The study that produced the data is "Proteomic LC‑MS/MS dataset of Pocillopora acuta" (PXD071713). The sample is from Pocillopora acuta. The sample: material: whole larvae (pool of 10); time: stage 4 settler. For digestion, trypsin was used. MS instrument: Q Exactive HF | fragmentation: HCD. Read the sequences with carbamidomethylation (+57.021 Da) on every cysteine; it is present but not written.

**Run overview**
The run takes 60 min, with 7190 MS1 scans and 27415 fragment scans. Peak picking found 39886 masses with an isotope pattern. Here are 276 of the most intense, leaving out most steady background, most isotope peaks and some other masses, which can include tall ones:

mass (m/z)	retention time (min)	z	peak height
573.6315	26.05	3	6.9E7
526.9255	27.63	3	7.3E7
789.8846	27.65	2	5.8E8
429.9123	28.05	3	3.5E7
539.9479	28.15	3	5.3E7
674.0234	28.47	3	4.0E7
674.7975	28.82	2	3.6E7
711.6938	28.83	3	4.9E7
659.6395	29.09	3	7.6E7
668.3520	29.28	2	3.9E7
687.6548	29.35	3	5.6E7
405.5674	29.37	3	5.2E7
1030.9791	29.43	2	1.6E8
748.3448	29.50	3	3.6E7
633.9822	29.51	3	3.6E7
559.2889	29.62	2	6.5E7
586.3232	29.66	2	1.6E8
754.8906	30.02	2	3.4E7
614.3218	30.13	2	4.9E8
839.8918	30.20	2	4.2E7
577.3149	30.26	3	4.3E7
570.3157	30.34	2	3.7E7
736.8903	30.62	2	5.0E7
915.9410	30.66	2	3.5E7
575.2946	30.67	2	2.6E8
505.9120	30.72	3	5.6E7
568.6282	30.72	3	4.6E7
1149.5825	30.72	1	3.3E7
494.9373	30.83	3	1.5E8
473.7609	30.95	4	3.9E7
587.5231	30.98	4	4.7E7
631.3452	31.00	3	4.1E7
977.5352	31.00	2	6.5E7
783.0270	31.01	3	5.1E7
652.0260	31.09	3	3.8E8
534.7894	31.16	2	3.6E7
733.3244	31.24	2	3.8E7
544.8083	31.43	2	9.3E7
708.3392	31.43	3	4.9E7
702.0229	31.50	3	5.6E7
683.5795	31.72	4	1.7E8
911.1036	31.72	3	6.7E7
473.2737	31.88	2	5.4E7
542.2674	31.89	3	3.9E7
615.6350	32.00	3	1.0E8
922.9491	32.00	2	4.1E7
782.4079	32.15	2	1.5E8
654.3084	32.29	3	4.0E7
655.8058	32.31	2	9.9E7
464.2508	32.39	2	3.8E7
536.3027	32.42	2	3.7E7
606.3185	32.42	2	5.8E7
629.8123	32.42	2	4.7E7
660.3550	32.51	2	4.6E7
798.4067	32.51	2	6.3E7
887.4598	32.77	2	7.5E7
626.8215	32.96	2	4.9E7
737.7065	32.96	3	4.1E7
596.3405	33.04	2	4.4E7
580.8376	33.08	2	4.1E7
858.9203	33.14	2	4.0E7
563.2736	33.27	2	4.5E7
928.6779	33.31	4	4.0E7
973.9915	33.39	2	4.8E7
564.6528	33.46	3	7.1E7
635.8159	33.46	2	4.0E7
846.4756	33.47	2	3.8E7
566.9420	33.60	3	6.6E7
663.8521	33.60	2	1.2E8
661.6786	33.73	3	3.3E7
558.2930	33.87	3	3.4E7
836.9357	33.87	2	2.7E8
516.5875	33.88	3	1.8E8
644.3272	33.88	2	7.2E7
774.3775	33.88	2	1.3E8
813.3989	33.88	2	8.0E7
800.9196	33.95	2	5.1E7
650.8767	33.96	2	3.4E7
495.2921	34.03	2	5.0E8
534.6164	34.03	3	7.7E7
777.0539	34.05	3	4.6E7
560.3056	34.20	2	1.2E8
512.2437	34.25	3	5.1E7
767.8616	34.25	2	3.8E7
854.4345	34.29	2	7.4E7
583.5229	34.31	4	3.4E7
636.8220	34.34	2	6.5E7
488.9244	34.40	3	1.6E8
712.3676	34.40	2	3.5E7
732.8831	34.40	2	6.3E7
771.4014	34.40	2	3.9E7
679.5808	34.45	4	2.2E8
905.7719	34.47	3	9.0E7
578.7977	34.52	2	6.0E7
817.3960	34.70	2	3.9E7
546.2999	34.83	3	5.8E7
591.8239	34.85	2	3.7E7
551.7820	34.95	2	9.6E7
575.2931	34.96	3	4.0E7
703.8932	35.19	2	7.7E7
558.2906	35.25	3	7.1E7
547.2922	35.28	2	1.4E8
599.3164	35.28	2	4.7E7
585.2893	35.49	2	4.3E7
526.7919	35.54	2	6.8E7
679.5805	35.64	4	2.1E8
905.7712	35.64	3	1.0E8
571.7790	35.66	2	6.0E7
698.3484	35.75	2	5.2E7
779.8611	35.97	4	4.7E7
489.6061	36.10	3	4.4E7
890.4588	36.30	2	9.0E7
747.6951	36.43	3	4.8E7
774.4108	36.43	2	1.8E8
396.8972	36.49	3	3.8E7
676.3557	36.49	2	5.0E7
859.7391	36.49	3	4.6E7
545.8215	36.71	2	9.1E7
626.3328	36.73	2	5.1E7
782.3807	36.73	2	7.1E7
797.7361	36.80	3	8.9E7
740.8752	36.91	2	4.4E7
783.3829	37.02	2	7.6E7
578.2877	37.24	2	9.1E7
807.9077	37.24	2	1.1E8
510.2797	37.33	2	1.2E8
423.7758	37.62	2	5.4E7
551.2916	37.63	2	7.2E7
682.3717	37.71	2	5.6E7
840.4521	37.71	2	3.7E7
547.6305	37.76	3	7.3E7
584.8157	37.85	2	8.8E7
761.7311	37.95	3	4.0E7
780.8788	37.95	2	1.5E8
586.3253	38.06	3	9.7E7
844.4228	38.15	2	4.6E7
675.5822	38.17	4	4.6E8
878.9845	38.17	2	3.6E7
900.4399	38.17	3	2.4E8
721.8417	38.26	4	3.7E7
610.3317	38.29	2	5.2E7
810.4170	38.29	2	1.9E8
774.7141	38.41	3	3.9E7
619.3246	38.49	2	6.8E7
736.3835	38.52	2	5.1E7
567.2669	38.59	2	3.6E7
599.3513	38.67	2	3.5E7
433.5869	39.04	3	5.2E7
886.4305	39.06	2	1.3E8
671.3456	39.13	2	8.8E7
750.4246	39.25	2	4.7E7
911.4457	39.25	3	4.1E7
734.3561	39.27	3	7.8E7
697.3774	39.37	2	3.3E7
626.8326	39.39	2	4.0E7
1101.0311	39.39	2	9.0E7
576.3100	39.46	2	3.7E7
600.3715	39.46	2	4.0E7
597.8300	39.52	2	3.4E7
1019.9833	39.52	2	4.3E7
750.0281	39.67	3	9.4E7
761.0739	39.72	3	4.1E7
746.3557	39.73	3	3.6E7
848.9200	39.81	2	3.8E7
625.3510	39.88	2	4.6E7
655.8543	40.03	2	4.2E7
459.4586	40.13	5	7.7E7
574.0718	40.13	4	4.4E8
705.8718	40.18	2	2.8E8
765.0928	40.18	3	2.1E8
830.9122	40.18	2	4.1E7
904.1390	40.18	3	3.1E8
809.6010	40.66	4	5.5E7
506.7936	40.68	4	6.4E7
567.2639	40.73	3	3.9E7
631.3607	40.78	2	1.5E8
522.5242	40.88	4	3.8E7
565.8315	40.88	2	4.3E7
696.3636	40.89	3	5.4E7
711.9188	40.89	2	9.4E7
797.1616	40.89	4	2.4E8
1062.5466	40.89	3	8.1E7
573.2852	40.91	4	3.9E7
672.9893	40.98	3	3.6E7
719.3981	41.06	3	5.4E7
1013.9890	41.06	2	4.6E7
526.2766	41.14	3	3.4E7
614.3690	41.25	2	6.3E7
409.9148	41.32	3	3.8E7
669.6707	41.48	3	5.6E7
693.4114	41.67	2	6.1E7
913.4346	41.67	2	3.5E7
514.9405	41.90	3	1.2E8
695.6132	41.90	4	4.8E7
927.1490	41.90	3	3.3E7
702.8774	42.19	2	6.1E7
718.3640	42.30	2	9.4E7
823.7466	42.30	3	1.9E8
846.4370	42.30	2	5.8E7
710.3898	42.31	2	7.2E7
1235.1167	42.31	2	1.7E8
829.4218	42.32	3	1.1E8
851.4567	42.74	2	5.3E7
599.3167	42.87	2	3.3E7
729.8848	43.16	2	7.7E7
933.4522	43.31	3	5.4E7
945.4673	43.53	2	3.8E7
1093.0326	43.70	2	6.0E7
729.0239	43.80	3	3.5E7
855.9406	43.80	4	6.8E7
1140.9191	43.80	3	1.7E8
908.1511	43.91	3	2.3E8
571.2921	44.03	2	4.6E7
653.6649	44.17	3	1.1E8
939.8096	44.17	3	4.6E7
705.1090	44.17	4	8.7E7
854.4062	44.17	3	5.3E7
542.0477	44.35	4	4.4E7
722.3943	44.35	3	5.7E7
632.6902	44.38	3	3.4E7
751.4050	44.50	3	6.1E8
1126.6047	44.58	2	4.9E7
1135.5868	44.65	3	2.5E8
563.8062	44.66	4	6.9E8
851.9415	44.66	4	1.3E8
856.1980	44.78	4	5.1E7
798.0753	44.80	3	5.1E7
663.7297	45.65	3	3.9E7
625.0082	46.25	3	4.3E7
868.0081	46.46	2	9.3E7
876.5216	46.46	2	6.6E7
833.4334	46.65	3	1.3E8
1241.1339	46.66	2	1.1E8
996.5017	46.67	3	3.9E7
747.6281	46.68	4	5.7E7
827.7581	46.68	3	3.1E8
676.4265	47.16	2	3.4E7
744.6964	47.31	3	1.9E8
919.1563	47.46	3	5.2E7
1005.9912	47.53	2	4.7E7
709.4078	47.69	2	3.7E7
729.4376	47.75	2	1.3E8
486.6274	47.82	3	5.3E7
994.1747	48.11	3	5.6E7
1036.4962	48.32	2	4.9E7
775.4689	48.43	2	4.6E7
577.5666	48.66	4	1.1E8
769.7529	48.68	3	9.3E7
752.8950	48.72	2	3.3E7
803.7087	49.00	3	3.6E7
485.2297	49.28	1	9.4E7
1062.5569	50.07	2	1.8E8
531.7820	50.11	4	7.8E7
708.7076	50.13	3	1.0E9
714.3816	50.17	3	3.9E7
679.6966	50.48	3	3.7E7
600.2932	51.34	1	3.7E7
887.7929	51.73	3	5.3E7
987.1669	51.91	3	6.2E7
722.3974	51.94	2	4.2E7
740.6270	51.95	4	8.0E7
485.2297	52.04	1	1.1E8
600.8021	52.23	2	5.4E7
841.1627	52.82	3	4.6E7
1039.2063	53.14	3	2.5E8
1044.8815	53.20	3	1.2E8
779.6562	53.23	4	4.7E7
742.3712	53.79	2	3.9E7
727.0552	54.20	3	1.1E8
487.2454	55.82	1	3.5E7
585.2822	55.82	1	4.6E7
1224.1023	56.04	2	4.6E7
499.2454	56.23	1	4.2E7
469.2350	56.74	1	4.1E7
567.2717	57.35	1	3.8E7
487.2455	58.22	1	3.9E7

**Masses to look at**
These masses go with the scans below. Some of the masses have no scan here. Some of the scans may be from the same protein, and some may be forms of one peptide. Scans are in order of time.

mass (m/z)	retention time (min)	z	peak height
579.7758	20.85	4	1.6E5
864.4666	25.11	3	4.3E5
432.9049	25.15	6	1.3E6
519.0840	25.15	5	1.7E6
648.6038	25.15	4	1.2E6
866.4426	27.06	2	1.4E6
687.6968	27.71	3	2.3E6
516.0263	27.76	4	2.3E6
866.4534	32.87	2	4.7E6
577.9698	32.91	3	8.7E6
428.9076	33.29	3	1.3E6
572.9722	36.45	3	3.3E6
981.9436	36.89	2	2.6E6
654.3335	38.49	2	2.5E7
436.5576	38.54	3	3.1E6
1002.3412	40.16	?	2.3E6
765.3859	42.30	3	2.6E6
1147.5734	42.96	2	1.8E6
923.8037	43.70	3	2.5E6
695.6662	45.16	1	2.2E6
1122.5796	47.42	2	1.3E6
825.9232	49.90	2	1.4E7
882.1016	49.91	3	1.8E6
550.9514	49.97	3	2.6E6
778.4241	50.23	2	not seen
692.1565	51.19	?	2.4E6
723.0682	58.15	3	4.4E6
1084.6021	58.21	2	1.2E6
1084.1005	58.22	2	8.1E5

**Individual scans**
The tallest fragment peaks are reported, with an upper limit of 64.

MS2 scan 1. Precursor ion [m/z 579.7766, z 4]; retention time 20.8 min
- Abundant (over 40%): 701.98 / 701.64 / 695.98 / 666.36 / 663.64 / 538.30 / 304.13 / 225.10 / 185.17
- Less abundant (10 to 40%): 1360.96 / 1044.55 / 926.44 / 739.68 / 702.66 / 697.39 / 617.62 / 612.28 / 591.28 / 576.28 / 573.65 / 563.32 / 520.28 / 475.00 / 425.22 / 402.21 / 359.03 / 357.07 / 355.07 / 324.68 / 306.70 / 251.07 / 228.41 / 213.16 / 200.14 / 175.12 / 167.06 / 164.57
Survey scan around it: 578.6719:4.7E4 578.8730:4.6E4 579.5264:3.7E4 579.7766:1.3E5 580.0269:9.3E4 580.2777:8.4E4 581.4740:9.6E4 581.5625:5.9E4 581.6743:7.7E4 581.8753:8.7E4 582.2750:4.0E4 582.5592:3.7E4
Call: VIDHSDREWSTADHQLYSR at M+1 (prob. 90%)
Identified fragments: 175.12 = y1+, 185.17 = a2+, 213.16 = b2+, 324.68 = y5-H2O++, 402.21 = y6++, 425.22 = y3+, 538.30 = y4+, 617.62 = y15+++, 666.36 = y5+, 701.64 = y17+++

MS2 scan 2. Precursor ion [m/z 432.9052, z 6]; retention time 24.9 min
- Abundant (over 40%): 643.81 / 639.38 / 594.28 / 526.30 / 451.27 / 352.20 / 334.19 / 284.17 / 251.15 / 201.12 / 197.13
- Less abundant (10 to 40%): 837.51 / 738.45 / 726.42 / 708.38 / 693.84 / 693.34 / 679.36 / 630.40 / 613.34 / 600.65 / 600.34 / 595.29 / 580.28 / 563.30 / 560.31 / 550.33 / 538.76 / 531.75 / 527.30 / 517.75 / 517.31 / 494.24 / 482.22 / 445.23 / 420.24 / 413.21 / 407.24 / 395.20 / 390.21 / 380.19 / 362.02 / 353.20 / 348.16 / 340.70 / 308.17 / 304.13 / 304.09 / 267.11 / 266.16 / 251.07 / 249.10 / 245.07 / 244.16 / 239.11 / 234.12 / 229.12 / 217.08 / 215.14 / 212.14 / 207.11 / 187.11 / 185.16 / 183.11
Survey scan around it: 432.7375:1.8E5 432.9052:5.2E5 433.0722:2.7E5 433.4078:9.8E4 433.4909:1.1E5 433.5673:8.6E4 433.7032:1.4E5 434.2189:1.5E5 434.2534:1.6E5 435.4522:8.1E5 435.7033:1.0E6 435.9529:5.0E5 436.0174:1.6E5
Call: IHTVVELDENNKPHQVVILEHK at M+1 (prob. 90%)
Identified fragments: 207.11 = y3++, 251.15 = b2+, 266.16 = y2-H2O+, 284.17 = y2+, 334.19 = b3-H2O+, 352.20 = b3+, 380.19 = int LEH, 395.20 = y3-H2O+, 413.21 = y3+, 451.27 = b4+, 526.30 = y4+, 550.33 = b5+, 600.34 = y10++, 600.65 = y15+++, 639.38 = y5+, 738.45 = y6+, 837.51 = y7+

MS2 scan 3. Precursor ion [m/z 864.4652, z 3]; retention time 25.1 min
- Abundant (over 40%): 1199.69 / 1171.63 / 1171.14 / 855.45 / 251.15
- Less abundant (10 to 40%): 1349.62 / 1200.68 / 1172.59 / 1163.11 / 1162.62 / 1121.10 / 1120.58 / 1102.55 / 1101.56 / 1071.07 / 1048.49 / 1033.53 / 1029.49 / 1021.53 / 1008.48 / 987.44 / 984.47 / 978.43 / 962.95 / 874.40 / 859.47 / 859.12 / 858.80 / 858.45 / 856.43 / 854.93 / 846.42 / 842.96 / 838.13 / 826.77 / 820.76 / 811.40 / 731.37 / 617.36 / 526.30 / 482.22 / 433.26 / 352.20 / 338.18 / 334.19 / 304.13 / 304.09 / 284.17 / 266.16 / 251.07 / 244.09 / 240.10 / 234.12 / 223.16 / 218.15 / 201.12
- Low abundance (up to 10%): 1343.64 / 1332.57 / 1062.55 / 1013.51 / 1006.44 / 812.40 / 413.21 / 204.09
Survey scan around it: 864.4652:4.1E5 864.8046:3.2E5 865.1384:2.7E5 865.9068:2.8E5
Call: IHTVVELDENNKPHQVVILEHK (prob. 90%)
Identified fragments: 223.16 = a2+, 251.15 = b2+, 266.16 = y2-H2O+, 284.17 = y2+, 334.19 = b3-H2O+, 338.18 = int HTV, 352.20 = b3+, 413.21 = y3+, 433.26 = b4-H2O+, 526.30 = y4+, 842.96 = y14++, 858.80 = precursor-NH3+++, 1021.53 = y17++, 1062.55 = y18-NH3++, 1071.07 = y18++, 1162.62 = y20-NH3++, 1171.14 = y20++, 1199.69 = y10+

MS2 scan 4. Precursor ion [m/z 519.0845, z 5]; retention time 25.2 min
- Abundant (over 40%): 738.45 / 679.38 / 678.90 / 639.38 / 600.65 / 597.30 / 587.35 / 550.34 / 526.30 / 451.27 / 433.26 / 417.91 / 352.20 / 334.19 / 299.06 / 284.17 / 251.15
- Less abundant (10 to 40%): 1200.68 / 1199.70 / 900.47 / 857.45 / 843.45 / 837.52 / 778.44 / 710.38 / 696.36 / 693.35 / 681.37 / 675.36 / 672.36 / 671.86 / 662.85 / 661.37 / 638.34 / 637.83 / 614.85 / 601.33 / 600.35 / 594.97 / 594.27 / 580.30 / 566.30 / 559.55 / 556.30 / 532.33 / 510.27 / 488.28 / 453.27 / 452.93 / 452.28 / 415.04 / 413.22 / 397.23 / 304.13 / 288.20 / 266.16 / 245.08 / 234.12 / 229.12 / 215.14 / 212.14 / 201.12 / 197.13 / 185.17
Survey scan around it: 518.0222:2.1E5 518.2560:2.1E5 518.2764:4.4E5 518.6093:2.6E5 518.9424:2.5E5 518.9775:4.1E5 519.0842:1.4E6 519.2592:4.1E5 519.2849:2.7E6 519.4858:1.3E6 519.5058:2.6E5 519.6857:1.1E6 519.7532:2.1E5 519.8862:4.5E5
The same neutral mass as scan 3, in a different charge state and at about the same time. Recurring here: that scan's b2+, b3+, y2+, y3+, y4+ and y10+.
Call: IHTVVELDENNKPHQVVILEHK (prob. 99%)
Identified fragments: 201.12 = int TV, 229.12 = int VE, 245.08 = int DE, 251.15 = b2+, 266.16 = y2-H2O+, 284.17 = y2+, 334.19 = b3-H2O+, 352.20 = b3+, 413.22 = y3+, 433.26 = b4-H2O+, 451.27 = b4+, 526.30 = y4+, 532.33 = b5-H2O+, 550.34 = b5+, 600.35 = y10++, 600.65 = y15+++, 638.34 = y16+++, 639.38 = y5+, 661.37 = b6-H2O+, 679.38 = b6+, 681.37 = y17+++, 738.45 = y6+, 778.44 = y13++, 837.52 = y7+, 900.47 = y15++, 1199.70 = y10+
Apparently also in the isolation window: KPLGDAQFVSATYR, 3+, precursor 518.28. Ions: 510.27 = y4+, 597.30 = y5+, 710.38 = b7+, 857.45 = b8+

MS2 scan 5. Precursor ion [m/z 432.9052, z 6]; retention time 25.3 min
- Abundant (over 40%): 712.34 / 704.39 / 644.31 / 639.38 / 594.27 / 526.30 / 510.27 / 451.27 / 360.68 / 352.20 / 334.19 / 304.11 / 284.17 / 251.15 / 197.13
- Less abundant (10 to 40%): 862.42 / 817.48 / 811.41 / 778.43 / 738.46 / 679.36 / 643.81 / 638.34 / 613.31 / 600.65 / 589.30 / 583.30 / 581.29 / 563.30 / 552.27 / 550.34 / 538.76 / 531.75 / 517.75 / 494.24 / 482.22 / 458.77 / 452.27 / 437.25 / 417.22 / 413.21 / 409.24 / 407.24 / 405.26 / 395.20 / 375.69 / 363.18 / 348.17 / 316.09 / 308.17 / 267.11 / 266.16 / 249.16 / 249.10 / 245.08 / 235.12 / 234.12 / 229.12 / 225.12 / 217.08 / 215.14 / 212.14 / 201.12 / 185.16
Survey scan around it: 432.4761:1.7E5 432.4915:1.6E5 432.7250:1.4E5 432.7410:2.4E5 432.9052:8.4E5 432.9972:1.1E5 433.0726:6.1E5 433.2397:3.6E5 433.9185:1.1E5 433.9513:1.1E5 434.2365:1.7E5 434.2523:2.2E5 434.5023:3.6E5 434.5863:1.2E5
Call: IHTVVELDENNKPHQVVILEHK at M+1 (prob. 95%)
Identified fragments: 251.15 = b2+, 266.16 = y2-H2O+, 284.17 = y2+, 334.19 = b3-H2O+, 352.20 = b3+, 395.20 = y3-H2O+, 413.21 = y3+, 437.25 = int HTVV, 451.27 = b4+, 526.30 = y4+, 550.34 = b5+, 600.65 = y15+++, 638.34 = y16+++, 639.38 = y5+, 738.46 = y6+, 778.43 = y13++

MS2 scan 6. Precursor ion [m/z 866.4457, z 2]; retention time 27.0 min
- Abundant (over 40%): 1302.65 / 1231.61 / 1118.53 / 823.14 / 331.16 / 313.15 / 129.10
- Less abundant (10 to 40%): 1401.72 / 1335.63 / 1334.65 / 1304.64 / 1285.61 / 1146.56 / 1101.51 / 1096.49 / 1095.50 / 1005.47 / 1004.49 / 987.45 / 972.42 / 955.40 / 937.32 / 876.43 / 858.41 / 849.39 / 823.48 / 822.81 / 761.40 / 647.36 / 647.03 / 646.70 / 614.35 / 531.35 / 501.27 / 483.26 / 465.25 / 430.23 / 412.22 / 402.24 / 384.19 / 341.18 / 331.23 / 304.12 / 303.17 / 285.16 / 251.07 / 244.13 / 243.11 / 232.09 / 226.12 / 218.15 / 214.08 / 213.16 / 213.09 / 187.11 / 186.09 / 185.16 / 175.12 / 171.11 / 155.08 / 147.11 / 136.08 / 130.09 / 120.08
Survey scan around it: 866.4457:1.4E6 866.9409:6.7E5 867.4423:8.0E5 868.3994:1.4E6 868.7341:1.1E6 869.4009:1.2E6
Call: SGSVVAINQDDDTVIAK (prob. 90%)
Identified fragments: 129.10 = y1-H2O+, 130.09 = y1-NH3+, 147.11 = y1+, 171.11 = int VA, 185.16 = int VI-CO, 187.11 = int SV, 213.16 = int VI, 214.08 = b3-H2O+, 218.15 = y2+, 226.12 = int GSV-H2O, 232.09 = b3+, 243.11 = int NQ, 244.13 = int GSV, 303.17 = a4+, 313.15 = b4-H2O+, 331.16 = b4+, 331.23 = y3+, 402.24 = a5+, 412.22 = b5-H2O+, 430.23 = b5+, 483.26 = b6-H2O+, 501.27 = b6+, 531.35 = y5+, 614.35 = b7+, 761.40 = y7+, 858.41 = y8-H2O+, 876.43 = y8+, 987.45 = y9-NH3+, 1004.49 = y9+, 1101.51 = y10-NH3+, 1118.53 = y10+, 1231.61 = y11+, 1285.61 = y12-NH3+, 1302.65 = y12+, 1401.72 = y13+

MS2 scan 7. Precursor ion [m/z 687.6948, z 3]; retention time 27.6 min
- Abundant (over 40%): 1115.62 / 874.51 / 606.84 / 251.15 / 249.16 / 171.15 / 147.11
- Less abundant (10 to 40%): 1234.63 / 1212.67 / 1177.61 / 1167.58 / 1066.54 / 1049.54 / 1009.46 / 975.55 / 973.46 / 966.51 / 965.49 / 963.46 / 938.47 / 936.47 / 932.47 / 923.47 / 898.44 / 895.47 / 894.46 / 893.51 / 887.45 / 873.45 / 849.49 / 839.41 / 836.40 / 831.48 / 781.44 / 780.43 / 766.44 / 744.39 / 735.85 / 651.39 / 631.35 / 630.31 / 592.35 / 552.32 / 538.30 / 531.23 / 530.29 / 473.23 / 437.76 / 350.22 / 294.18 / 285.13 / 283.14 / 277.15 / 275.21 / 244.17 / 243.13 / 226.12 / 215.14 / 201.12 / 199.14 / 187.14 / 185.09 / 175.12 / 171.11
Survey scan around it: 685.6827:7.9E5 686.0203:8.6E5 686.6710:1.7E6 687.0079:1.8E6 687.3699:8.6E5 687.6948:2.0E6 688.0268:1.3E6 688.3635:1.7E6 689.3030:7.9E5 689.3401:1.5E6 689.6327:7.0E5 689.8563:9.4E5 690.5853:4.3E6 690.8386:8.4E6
Call: FHKPGENYLTPAYVVTPK (prob. 90%)
Identified fragments: 147.11 = y1+, 244.17 = y2+, 285.13 = b2+, 437.76 = y8++, 874.51 = y8+, 973.46 = b8+, 975.55 = y9+

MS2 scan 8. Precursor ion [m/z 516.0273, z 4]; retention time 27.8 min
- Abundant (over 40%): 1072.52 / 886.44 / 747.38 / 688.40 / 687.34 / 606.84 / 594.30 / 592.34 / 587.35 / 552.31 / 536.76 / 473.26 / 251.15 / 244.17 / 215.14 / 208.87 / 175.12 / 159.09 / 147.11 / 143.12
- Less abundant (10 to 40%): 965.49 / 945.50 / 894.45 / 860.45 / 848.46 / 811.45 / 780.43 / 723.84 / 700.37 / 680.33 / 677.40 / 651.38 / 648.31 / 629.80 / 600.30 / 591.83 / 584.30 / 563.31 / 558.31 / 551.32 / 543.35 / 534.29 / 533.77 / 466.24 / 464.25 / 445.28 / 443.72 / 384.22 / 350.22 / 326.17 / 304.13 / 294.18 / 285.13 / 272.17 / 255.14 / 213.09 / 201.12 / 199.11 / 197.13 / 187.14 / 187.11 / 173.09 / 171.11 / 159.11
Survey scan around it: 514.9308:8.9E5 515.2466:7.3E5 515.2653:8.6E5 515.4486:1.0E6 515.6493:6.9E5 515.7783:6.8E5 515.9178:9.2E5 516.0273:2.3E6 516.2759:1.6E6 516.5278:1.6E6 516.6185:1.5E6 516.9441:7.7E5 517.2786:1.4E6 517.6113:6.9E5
Call: KTGPPAVELTTADEVKEFK at M+1 (prob. 90%)
Identified fragments: 147.11 = y1+, 294.18 = y2+, 384.22 = b4+, 464.25 = b5-NH3+, 533.77 = y9++, 534.29 = y4-NH3+, 551.32 = y4+, 552.31 = b6+, 584.30 = y10++, 651.38 = b7+, 780.43 = b8+, 894.45 = y7+, 965.49 = y8+
Apparently also in the isolation window: VSTWWGEHSTISR, 3+, precursor 515.92. Ions: 175.12 = y1+, 187.11 = b2+, 563.31 = y5+, 700.37 = y6+, 886.44 = y8+, 1072.52 = y9+

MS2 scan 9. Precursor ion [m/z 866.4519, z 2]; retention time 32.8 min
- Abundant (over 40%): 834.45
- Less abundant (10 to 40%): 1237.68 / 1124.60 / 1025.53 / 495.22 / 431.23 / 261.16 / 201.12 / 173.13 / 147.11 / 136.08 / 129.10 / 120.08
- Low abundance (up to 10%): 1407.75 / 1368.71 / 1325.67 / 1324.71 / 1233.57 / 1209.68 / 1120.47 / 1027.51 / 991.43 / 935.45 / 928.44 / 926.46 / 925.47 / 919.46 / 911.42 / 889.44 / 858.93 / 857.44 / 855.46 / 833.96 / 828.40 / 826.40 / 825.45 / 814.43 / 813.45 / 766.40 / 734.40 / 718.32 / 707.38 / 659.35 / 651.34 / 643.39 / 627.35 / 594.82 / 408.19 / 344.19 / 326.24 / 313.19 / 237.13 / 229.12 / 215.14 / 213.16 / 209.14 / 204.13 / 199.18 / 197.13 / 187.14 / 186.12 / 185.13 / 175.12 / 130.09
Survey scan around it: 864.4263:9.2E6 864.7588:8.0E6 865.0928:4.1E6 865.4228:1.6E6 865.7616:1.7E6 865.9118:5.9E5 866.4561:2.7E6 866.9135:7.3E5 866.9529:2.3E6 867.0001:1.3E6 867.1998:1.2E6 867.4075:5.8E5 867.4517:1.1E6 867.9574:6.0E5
Call: SIVDELRPDVISM(ox)GGK (prob. 99%)
Identified fragments: 129.10 = y1-H2O+, 130.09 = y1-NH3+, 147.11 = y1+, 173.13 = a2+, 186.12 = y2-H2O+, 201.12 = b2+, 204.13 = y2+, 261.16 = y3+, 344.19 = y4-CH4SO+, 408.19 = y4+, 431.23 = y5-CH4SO+, 495.22 = y5+, 594.82 = y11++, 627.35 = y12-CH4SO++, 659.35 = y12++, 707.38 = y7+, 734.40 = y14-CH4SO++, 766.40 = y14++, 813.45 = b7+, 814.43 = y15-NH3++, 834.45 = precursor-CH4SO++, 855.46 = y9-CH4SO+, 857.44 = precursor-H2O++, 919.46 = y9+, 1025.53 = b9+, 1124.60 = b10+, 1209.68 = a11+, 1237.68 = b11+, 1324.71 = b12+, 1368.71 = y13-CH4SO+, 1407.75 = b13-CH4SO+

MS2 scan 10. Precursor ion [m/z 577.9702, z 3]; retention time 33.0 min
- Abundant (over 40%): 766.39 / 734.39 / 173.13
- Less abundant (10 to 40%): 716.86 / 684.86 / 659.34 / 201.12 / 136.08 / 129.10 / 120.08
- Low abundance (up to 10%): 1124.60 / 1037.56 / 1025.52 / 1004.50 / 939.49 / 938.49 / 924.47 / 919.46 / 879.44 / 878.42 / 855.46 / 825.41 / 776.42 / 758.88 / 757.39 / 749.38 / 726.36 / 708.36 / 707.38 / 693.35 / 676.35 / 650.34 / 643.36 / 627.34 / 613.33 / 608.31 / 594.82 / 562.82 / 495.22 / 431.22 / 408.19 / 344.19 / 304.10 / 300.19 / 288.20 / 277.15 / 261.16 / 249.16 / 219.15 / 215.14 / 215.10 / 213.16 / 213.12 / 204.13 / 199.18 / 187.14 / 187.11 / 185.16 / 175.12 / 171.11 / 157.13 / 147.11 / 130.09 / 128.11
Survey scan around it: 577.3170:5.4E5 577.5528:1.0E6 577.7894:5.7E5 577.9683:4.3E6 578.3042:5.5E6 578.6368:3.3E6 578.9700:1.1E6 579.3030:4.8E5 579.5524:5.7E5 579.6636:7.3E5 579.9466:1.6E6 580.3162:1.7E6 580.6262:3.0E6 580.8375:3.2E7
Same neutral mass as scan 9, at another charge and at about the same time. Recurring here: scan 9's y3+, y4+, y5+, y7+, y9+, y11++, y12++ and y14++.
Call: SIVDELRPDVISM(ox)GGK (prob. 99%)
Identified fragments: 129.10 = y1-H2O+, 130.09 = y1-NH3+, 147.11 = y1+, 173.13 = a2+, 185.16 = int IV-CO, 187.11 = y2-NH3+, 201.12 = b2+, 204.13 = y2+, 213.16 = int IV, 215.10 = int VD, 261.16 = y3+, 300.19 = b3+, 344.19 = y4-CH4SO+, 408.19 = y4+, 431.22 = y5-CH4SO+, 495.22 = y5+, 562.82 = y11-CH4SO++, 594.82 = y11++, 608.31 = y6+, 627.34 = y12-CH4SO++, 650.34 = y12-H2O++, 659.34 = y12++, 684.86 = y13-CH4SO++, 707.38 = y7+, 716.86 = y13++, 734.39 = y14-CH4SO++, 757.39 = y14-H2O++, 766.39 = y14++, 855.46 = y9-CH4SO+, 919.46 = y9+, 1025.52 = b9+, 1124.60 = b10+

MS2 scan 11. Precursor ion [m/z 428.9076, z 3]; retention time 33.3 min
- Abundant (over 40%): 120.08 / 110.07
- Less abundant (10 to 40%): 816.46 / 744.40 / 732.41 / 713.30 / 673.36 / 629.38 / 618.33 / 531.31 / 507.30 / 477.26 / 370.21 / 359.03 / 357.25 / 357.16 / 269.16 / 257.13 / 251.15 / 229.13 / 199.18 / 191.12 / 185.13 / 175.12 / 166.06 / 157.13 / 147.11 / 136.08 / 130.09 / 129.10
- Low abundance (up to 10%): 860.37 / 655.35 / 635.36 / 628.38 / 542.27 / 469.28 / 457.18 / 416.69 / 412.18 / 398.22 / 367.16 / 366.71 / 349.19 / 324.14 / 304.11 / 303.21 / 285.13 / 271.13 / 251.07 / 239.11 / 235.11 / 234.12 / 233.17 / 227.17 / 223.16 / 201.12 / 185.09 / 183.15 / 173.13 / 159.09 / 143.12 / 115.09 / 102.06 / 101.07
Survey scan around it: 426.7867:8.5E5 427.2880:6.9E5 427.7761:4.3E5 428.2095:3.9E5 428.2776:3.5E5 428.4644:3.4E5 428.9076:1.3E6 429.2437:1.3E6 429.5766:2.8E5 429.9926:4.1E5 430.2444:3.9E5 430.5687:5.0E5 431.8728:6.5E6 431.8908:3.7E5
Call: AFIHWVSSPLK (prob. 99%)
Identified fragments: 110.07 = immonium H, 120.08 = immonium F, 129.10 = y1-H2O+, 130.09 = y1-NH3+, 147.11 = y1+, 159.09 = immonium W, 191.12 = a2+, 357.25 = y3+, 398.22 = int FIH, 477.26 = y8++, 531.31 = y5+, 816.46 = y7+

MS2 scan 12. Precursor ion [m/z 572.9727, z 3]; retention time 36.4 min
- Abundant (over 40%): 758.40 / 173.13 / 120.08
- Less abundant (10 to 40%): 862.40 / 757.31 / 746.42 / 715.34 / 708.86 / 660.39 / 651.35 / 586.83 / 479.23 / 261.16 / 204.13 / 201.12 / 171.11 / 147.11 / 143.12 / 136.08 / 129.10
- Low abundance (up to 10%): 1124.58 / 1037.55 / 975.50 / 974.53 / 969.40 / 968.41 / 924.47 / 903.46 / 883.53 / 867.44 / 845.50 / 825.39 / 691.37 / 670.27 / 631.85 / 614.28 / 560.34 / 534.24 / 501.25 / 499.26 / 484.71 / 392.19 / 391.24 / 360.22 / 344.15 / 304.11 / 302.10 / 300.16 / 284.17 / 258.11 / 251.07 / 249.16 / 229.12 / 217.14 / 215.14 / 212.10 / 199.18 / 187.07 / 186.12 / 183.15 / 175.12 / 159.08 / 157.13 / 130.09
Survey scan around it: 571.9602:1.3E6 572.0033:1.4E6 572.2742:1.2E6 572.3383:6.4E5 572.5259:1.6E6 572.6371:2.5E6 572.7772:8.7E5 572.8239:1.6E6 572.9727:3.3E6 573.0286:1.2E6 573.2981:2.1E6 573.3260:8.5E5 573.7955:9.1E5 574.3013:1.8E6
Call: SIVDELRPDVISMGGK at M+1 (prob. 99%)
Identified fragments: 129.10 = y1-H2O+, 130.09 = y1-NH3+, 147.11 = y1+, 173.13 = a2+, 186.12 = y2-H2O+, 201.12 = b2+, 204.13 = y2+, 261.16 = y3+, 344.15 = int VDE, 392.19 = y4+, 479.23 = y5+, 586.83 = y11++, 651.35 = y12++, 691.37 = y7+, 708.86 = y13++, 758.40 = y14++, 903.46 = y9+, 1124.58 = b10+

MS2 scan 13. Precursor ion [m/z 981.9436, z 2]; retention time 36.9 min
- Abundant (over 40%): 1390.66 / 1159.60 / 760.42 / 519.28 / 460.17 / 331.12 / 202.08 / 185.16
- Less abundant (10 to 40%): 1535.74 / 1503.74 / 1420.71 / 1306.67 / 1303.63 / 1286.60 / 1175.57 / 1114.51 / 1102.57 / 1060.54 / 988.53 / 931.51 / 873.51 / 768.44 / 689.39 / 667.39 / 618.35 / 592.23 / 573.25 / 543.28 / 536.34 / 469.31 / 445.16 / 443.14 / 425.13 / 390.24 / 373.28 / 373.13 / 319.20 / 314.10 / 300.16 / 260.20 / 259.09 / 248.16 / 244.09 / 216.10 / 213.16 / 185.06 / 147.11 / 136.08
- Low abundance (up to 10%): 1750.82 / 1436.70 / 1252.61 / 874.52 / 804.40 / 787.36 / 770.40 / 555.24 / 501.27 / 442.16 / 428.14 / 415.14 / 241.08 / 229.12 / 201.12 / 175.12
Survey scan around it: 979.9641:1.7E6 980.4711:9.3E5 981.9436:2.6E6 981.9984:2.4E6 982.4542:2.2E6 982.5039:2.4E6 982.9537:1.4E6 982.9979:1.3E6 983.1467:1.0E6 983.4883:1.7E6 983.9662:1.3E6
Call: SNEELSQDEYTMYILK (prob. 90%)
Identified fragments: 136.08 = immonium Y, 147.11 = y1+, 185.06 = b2-NH3+, 202.08 = b2+, 260.20 = y2+, 314.10 = b3-NH3+, 331.12 = b3+, 373.28 = y3+, 442.16 = b4-H2O+, 443.14 = b4-NH3+, 460.17 = b4+, 536.34 = y4+, 555.24 = b5-H2O+, 573.25 = b5+, 667.39 = y5+, 768.44 = y6+, 1060.54 = y8+, 1175.57 = y9+, 1286.60 = y10-NH3+, 1303.63 = y10+, 1390.66 = y11+, 1503.74 = y12+

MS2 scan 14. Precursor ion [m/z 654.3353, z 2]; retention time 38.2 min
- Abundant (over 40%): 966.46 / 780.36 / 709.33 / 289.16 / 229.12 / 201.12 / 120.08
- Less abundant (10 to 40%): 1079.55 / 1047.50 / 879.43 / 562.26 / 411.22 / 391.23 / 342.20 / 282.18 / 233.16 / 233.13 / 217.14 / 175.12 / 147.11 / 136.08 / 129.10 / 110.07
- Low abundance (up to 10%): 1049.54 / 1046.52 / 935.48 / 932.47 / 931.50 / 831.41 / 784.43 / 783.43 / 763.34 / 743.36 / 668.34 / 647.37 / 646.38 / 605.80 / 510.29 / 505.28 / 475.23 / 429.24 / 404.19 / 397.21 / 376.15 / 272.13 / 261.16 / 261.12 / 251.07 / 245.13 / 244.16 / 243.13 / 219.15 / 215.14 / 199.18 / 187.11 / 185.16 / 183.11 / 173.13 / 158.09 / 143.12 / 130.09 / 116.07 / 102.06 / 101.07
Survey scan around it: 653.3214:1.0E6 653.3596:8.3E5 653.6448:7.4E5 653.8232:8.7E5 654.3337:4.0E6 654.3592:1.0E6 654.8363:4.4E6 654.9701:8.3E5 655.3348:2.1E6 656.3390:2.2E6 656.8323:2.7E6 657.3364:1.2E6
Call: DILSVAFSADNR (prob. 99%)
Identified fragments: 120.08 = immonium F, 158.09 = y1-NH3+, 175.12 = y1+, 187.11 = int SV, 201.12 = a2+, 229.12 = b2+, 272.13 = y2-NH3+, 289.16 = y2+, 342.20 = b3+, 404.19 = y3+, 411.22 = b4-H2O+, 429.24 = b4+, 475.23 = y4+, 510.29 = b5-H2O+, 562.26 = y5+, 709.33 = y6+, 763.34 = y7-NH3+, 780.36 = y7+, 879.43 = y8+, 966.46 = y9+, 1079.55 = y10+

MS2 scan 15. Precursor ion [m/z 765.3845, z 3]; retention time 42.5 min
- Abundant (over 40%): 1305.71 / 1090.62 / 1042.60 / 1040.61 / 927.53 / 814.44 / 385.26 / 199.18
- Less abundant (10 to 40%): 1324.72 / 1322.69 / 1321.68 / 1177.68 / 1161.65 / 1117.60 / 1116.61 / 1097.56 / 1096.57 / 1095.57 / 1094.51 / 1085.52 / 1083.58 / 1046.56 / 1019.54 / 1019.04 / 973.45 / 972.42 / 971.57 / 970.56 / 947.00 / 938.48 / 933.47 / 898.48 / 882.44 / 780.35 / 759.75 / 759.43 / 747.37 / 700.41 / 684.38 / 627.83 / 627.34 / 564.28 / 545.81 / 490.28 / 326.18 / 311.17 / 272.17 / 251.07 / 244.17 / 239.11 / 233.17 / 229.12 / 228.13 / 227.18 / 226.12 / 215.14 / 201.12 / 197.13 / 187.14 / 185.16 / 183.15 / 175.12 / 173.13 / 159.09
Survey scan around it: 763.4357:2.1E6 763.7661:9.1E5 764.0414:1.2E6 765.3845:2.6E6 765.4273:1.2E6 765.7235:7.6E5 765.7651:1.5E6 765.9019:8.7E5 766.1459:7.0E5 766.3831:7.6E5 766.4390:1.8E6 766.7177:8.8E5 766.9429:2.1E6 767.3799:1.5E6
Call: HLYTLDGGDILNSLCFSPNR at M+2 (prob. 30%)
Identified fragments: 175.12 = y1+, 780.35 = y6+, 1085.52 = b10+, 1094.51 = y9+

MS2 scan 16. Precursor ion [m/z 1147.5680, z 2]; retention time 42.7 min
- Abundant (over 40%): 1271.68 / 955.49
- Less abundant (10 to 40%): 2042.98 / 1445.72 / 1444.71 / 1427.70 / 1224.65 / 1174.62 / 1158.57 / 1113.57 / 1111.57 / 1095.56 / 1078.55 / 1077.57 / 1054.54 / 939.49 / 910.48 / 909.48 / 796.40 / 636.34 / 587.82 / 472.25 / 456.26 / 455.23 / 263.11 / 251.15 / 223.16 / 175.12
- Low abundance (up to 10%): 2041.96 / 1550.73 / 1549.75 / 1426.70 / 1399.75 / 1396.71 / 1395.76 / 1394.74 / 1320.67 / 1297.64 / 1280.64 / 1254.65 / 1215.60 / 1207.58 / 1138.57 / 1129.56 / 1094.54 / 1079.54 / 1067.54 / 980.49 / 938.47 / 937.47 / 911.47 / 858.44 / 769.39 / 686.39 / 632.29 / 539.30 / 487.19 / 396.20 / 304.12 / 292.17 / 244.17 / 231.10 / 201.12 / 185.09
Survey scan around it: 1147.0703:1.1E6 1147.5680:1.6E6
Call: HLYTLDGGDILNSLCFSPNR at M+2 (prob. 85%)
Identified fragments: 175.12 = y1+, 223.16 = a2+, 251.15 = b2+, 396.20 = b3-H2O+, 1207.58 = y10+, 1320.67 = y11+, 1549.75 = y14+, 2041.96 = y18+

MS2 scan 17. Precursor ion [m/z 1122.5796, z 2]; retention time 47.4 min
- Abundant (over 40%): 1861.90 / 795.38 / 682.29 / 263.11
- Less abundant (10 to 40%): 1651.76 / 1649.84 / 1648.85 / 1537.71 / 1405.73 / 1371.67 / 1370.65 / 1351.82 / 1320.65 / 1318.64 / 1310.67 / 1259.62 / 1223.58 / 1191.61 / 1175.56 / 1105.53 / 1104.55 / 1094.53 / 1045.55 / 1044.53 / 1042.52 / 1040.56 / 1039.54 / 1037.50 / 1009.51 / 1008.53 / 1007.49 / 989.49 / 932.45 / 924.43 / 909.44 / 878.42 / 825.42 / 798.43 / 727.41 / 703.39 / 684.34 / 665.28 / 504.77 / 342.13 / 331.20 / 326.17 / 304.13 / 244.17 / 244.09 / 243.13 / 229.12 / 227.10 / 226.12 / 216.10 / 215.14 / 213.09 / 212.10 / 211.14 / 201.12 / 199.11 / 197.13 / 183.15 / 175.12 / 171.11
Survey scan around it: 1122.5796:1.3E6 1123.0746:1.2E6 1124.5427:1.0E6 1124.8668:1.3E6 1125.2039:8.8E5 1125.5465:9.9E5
Call: TDVAVQIISNLYHNFPEQR (prob. 30%)
Identified fragments: 175.12 = y1+, 727.41 = b7+, 909.44 = y7-H2O+

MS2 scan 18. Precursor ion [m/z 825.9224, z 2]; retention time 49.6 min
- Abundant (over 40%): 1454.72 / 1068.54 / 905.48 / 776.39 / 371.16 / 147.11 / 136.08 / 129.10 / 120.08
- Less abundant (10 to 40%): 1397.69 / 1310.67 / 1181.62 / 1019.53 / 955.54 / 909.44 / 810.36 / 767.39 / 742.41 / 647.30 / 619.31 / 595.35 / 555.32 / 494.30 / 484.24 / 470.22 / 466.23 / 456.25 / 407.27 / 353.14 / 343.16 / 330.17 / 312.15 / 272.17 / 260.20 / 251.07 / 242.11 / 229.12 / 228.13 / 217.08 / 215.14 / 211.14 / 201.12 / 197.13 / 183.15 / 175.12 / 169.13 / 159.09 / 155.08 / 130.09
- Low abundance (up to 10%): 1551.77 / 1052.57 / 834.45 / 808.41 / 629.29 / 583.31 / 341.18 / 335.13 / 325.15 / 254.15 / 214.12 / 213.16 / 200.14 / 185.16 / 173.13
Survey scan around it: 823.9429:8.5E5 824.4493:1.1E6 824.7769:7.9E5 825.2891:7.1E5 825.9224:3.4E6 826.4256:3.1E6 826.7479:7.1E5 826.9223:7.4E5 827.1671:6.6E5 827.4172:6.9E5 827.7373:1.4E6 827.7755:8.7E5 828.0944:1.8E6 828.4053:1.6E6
Call: VPGSELYYFTSFLK (prob. 99%)
Identified fragments: 120.08 = immonium F, 129.10 = y1-H2O+, 130.09 = y1-NH3+, 136.08 = immonium Y, 147.11 = y1+, 155.08 = int PG, 169.13 = a2+, 197.13 = b2+, 217.08 = int SE, 242.11 = int PGS, 254.15 = b3+, 260.20 = y2+, 312.15 = int SEL-H2O, 330.17 = int SEL, 341.18 = b4+, 371.16 = int PGSE, 407.27 = y3+, 470.22 = b5+, 484.24 = int PGSEL, 494.30 = y4+, 583.31 = b6+, 595.35 = y5+, 647.30 = int PGSELY, 742.41 = y6+, 767.39 = y13-H2O++, 776.39 = y13++, 905.48 = y7+, 909.44 = b8+, 1068.54 = y8+, 1181.62 = y9+, 1310.67 = y10+, 1397.69 = y11+, 1454.72 = y12+, 1551.77 = y13+

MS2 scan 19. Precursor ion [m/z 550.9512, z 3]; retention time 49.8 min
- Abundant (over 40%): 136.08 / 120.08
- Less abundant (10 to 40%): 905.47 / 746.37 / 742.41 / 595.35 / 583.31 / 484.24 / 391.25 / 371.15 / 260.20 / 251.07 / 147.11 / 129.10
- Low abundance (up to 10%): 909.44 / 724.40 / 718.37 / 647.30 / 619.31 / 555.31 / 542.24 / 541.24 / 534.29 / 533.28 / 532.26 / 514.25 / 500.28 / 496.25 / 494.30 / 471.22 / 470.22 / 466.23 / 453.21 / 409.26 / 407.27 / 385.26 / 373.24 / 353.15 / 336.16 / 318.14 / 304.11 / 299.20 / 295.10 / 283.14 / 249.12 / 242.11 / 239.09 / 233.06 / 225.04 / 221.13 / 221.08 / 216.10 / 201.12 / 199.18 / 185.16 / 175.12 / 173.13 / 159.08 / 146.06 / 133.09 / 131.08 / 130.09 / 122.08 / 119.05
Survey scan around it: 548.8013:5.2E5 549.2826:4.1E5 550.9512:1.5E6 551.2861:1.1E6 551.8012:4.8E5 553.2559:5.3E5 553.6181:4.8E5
The same neutral mass as scan 18, at another charge and at about the same time. The peaks in common include that scan's b8+, y1+, y2+, y3+, y4+, y5+, y6+ and y7+.
Call: VPGSELYYFTSFLK (prob. 99%)
Identified fragments: 120.08 = immonium F, 129.10 = y1-H2O+, 130.09 = y1-NH3+, 136.08 = immonium Y, 147.11 = y1+, 221.13 = int FT-CO, 242.11 = int PGS, 249.12 = int FT, 260.20 = y2+, 318.14 = int FTS-H2O, 336.16 = int FTS, 371.15 = int PGSE, 407.27 = y3+, 470.22 = b5+, 484.24 = int PGSEL, 494.30 = y4+, 555.31 = a6+, 583.31 = b6+, 595.35 = y5+, 647.30 = int PGSELY, 718.37 = a7+, 724.40 = y6-H2O+, 742.41 = y6+, 746.37 = b7+, 905.47 = y7+, 909.44 = b8+

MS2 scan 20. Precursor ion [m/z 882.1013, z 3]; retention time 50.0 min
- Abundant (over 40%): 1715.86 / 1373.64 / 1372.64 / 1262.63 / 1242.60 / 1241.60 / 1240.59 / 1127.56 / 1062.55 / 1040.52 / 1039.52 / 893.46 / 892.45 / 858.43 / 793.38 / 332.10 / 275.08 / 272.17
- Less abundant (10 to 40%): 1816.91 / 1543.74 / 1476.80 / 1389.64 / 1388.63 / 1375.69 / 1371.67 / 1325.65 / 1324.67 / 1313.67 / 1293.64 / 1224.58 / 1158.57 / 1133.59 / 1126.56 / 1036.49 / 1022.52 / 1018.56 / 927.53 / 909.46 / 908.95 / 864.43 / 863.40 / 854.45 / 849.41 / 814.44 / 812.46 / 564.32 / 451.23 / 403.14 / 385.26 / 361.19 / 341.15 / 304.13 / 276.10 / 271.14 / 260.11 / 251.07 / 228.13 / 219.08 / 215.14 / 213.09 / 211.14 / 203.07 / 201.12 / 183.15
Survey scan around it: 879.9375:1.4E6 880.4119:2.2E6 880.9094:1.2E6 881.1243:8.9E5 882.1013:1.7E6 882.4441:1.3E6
Call: NCGIGVNITPDQIEDCVEELIKK (prob. 90%)
Identified fragments: 228.13 = int GIG, 271.14 = int GVN, 275.08 = b2+, 332.10 = b3+, 341.15 = int PDQ, 849.41 = y14-H2O++, 858.43 = y14++, 908.95 = y15++, 909.46 = y15++ iso1, 1018.56 = y8+, 1022.52 = y17++, 1133.59 = y9+, 1240.59 = b22-H2O++, 1262.63 = y10+, 1715.86 = y14+, 1816.91 = y15+

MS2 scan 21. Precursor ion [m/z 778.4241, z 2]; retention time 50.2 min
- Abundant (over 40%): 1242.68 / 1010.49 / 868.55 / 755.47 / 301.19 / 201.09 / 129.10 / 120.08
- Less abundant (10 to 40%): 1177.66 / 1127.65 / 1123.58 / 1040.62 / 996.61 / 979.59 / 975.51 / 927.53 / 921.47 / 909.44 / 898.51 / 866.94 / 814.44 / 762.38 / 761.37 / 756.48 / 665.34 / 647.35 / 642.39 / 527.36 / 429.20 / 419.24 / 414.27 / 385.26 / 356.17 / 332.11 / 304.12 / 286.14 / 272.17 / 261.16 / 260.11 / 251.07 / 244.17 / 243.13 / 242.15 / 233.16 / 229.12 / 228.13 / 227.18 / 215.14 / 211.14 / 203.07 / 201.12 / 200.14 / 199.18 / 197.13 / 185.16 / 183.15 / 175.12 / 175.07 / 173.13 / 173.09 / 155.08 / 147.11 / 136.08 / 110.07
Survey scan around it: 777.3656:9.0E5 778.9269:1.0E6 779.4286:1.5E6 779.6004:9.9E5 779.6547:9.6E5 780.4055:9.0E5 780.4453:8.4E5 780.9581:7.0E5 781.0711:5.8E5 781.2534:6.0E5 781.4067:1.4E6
Call: AEIDMQILDLLGPK (prob. 99%)
Identified fragments: 129.10 = y1-H2O+, 147.11 = y1+, 173.09 = a2+, 201.09 = b2+, 244.17 = y2+, 301.19 = y3+, 414.27 = y4+, 429.20 = b4+, 527.36 = y5+, 642.39 = y6+, 755.47 = y7+, 868.55 = y8+, 979.59 = y9-NH3+, 996.61 = y9+, 1127.65 = y10+, 1242.68 = y11+

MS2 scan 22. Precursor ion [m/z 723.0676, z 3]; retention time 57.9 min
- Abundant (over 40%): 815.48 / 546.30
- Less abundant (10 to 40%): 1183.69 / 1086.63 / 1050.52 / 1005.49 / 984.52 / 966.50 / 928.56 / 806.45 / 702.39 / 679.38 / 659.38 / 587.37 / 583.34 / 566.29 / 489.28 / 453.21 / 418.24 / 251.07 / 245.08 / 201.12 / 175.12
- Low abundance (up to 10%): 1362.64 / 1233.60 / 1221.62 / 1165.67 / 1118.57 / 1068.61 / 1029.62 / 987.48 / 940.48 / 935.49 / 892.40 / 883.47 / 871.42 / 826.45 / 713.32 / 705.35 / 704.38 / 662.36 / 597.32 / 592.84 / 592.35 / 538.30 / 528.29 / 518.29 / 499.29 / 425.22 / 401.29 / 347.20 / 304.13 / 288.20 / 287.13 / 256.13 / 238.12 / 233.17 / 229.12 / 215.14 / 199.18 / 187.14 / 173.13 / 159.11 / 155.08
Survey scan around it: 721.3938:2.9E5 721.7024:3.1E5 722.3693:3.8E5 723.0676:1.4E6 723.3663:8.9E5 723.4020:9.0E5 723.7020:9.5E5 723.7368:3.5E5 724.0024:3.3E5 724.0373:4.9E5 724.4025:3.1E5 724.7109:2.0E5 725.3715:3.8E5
Call: VTDHIIFGTPGTLLDWILR (prob. 99%)
Identified fragments: 155.08 = int PG, 173.13 = a2+, 175.12 = y1+, 187.14 = int TL-CO, 201.12 = b2+, 215.14 = int TL, 229.12 = int LD, 238.12 = int GTP-H2O, 256.13 = int GTP, 288.20 = y2+, 401.29 = y3+, 425.22 = a4+, 453.21 = b4+, 528.29 = int LLDW, 538.30 = a5+, 566.29 = b5+, 583.34 = y10-H2O++, 587.37 = y4+, 592.35 = y10++, 592.84 = y10++ iso1, 679.38 = b6+, 702.39 = y5+, 815.48 = y6+, 826.45 = b7+, 883.47 = b8+, 928.56 = y7+, 966.50 = b9-H2O+, 984.52 = b9+, 1029.62 = y8+, 1086.63 = y9+, 1165.67 = y10-H2O+, 1183.69 = y10+, 1221.62 = b12-H2O+
Apparently also in the isolation window: VTGQLYDDLIDEFIGAATAR, 3+, precursor 723.37. Ions: 347.20 = y3+, 418.24 = y4+, 489.28 = y5+, 499.29 = b5+, 546.30 = y6+, 659.38 = y7+, 806.45 = y8+, 935.49 = y9+, 1005.49 = b9+, 1050.52 = y10+, 1118.57 = b10+, 1233.60 = b11+, 1362.64 = b12+

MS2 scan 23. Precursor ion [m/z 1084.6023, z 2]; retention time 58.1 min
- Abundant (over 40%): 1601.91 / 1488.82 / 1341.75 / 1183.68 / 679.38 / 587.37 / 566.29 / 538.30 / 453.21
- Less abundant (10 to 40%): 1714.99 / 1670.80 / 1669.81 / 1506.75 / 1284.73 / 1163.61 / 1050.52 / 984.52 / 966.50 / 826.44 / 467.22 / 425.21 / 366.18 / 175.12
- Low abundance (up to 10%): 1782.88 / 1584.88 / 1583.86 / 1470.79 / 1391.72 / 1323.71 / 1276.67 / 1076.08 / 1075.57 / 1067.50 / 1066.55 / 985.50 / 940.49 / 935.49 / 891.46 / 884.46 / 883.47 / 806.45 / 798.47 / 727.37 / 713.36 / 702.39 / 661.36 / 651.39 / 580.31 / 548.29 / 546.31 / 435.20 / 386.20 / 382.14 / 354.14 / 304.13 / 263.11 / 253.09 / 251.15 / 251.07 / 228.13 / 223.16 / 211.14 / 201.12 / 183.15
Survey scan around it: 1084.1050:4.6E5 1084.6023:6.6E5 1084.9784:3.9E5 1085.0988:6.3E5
Call: VTDHIIFGTPGTLLDWILR at M+1 (prob. 99%)
Identified fragments: 175.12 = y1+, 201.12 = b2+, 223.16 = int HI-CO, 251.15 = int HI, 253.09 = int DH, 354.14 = int TDH, 366.18 = int DHI, 425.21 = a4+, 435.20 = b4-H2O+, 453.21 = b4+, 467.22 = int TDHI, 538.30 = a5+, 548.29 = b5-H2O+, 566.29 = b5+, 587.37 = y4+, 651.39 = a6+, 661.36 = b6-H2O+, 679.38 = b6+, 702.39 = y5+, 826.44 = b7+, 883.47 = b8+, 966.50 = b9-H2O+, 984.52 = b9+, 1183.68 = y10+, 1284.73 = y11+, 1341.75 = y12+, 1488.82 = y13+, 1584.88 = y14-NH3+, 1601.91 = y14+, 1714.99 = y15+

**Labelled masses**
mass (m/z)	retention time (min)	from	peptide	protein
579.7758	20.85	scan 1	VIDHSDREWSTADHQLYSR at M+1	Uncharacterized protein (A0A3M6UCY8)
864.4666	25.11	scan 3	IHTVVELDENNKPHQVVILEHK	Uncharacterized protein (A0A3M6UCY8)
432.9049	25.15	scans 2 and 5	IHTVVELDENNKPHQVVILEHK at M+1	Uncharacterized protein (A0A3M6UCY8)
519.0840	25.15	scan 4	IHTVVELDENNKPHQVVILEHK	Uncharacterized protein (A0A3M6UCY8)
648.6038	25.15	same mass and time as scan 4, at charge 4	IHTVVELDENNKPHQVVILEHK	Uncharacterized protein (A0A3M6UCY8)
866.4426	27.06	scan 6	SGSVVAINQDDDTVIAK	a variant or close relative of Uncharacterized protein (A0A3M6UCY8)
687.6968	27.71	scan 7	FHKPGENYLTPAYVVTPK	Probable glutamine--tRNA ligase (A0AAU9X4Y1)
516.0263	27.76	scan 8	KTGPPAVELTTADEVKEFK at M+1	-
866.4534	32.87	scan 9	SIVDELRPDVISM(ox)GGK	Small ribosomal subunit protein RACK1 (A0A3M6UDV1)
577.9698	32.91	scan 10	SIVDELRPDVISM(ox)GGK	Small ribosomal subunit protein RACK1 (A0A3M6UDV1)
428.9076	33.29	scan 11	AFIHWVSSPLK	Probable glutamine--tRNA ligase (A0AAU9X4Y1)
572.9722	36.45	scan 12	SIVDELRPDVISMGGK at M+1	Small ribosomal subunit protein RACK1 (A0A3M6UDV1)
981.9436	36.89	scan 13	SNEELSQDEYTMYILK	Uncharacterized protein (A0A3M6T845)
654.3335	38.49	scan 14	DILSVAFSADNR	Small ribosomal subunit protein RACK1 (A0A3M6UDV1)
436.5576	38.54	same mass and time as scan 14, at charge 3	DILSVAFSADNR	Small ribosomal subunit protein RACK1 (A0A3M6UDV1)
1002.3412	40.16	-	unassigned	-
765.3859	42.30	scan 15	HLYTLDGGDILNSLCFSPNR at M+2 (only a guess)	Small ribosomal subunit protein RACK1 (A0A3M6UDV1), if the peptide is right
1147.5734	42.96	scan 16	HLYTLDGGDILNSLCFSPNR at M+2	Small ribosomal subunit protein RACK1 (A0A3M6UDV1)
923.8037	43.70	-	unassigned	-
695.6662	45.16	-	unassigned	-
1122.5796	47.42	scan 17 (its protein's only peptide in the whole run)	TDVAVQIISNLYHNFPEQR (only a guess)	RNA helicase aquarius (A0AAU9XDZ6), if the peptide is right (rests on one peptide)
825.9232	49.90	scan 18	VPGSELYYFTSFLK	Uncharacterized protein (A0A3M6UCY8)
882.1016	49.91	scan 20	NCGIGVNITPDQIEDCVEELIKK	Probable glutamine--tRNA ligase (A0AAU9X4Y1)
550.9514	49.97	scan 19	VPGSELYYFTSFLK	Uncharacterized protein (A0A3M6UCY8)
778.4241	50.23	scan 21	AEIDMQILDLLGPK	Probable glutamine--tRNA ligase (A0AAU9X4Y1)
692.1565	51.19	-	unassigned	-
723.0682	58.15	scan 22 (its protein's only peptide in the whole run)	VTDHIIFGTPGTLLDWILR	RNA helicase (A0AAU9XS30) (rests on one peptide)
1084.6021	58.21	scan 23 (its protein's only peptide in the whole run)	VTDHIIFGTPGTLLDWILR at M+1	RNA helicase (A0AAU9XS30) (rests on one peptide)
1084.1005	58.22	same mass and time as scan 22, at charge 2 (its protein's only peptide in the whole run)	VTDHIIFGTPGTLLDWILR	RNA helicase (A0AAU9XS30) (rests on one peptide)

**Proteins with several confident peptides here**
- Scans 1, 2, 3, 4, 5, 6, 18 and 19: 4 peptides of Uncharacterized protein (pdam_00012611, A0A3M6UCY8, Pocillopora damicornis) or of its close relatives.
- Scans 7, 11, 20 and 21: 4 peptides of Probable glutamine--tRNA ligase (PMEA_00017795, A0AAU9X4Y1, Pocillopora meandrina). These scans cover residues 138-160, 195-208, 261-278 and 704-714 of its 803 residues.
- Scans 9, 10, 12, 14 and 16: 3 peptides of Small ribosomal subunit protein RACK1 (pdam_00018642, A0A3M6UDV1, Pocillopora damicornis). These scans cover residues 107-118, 226-245 and 265-280 of its 315 residues. Scan 15 may belong here too.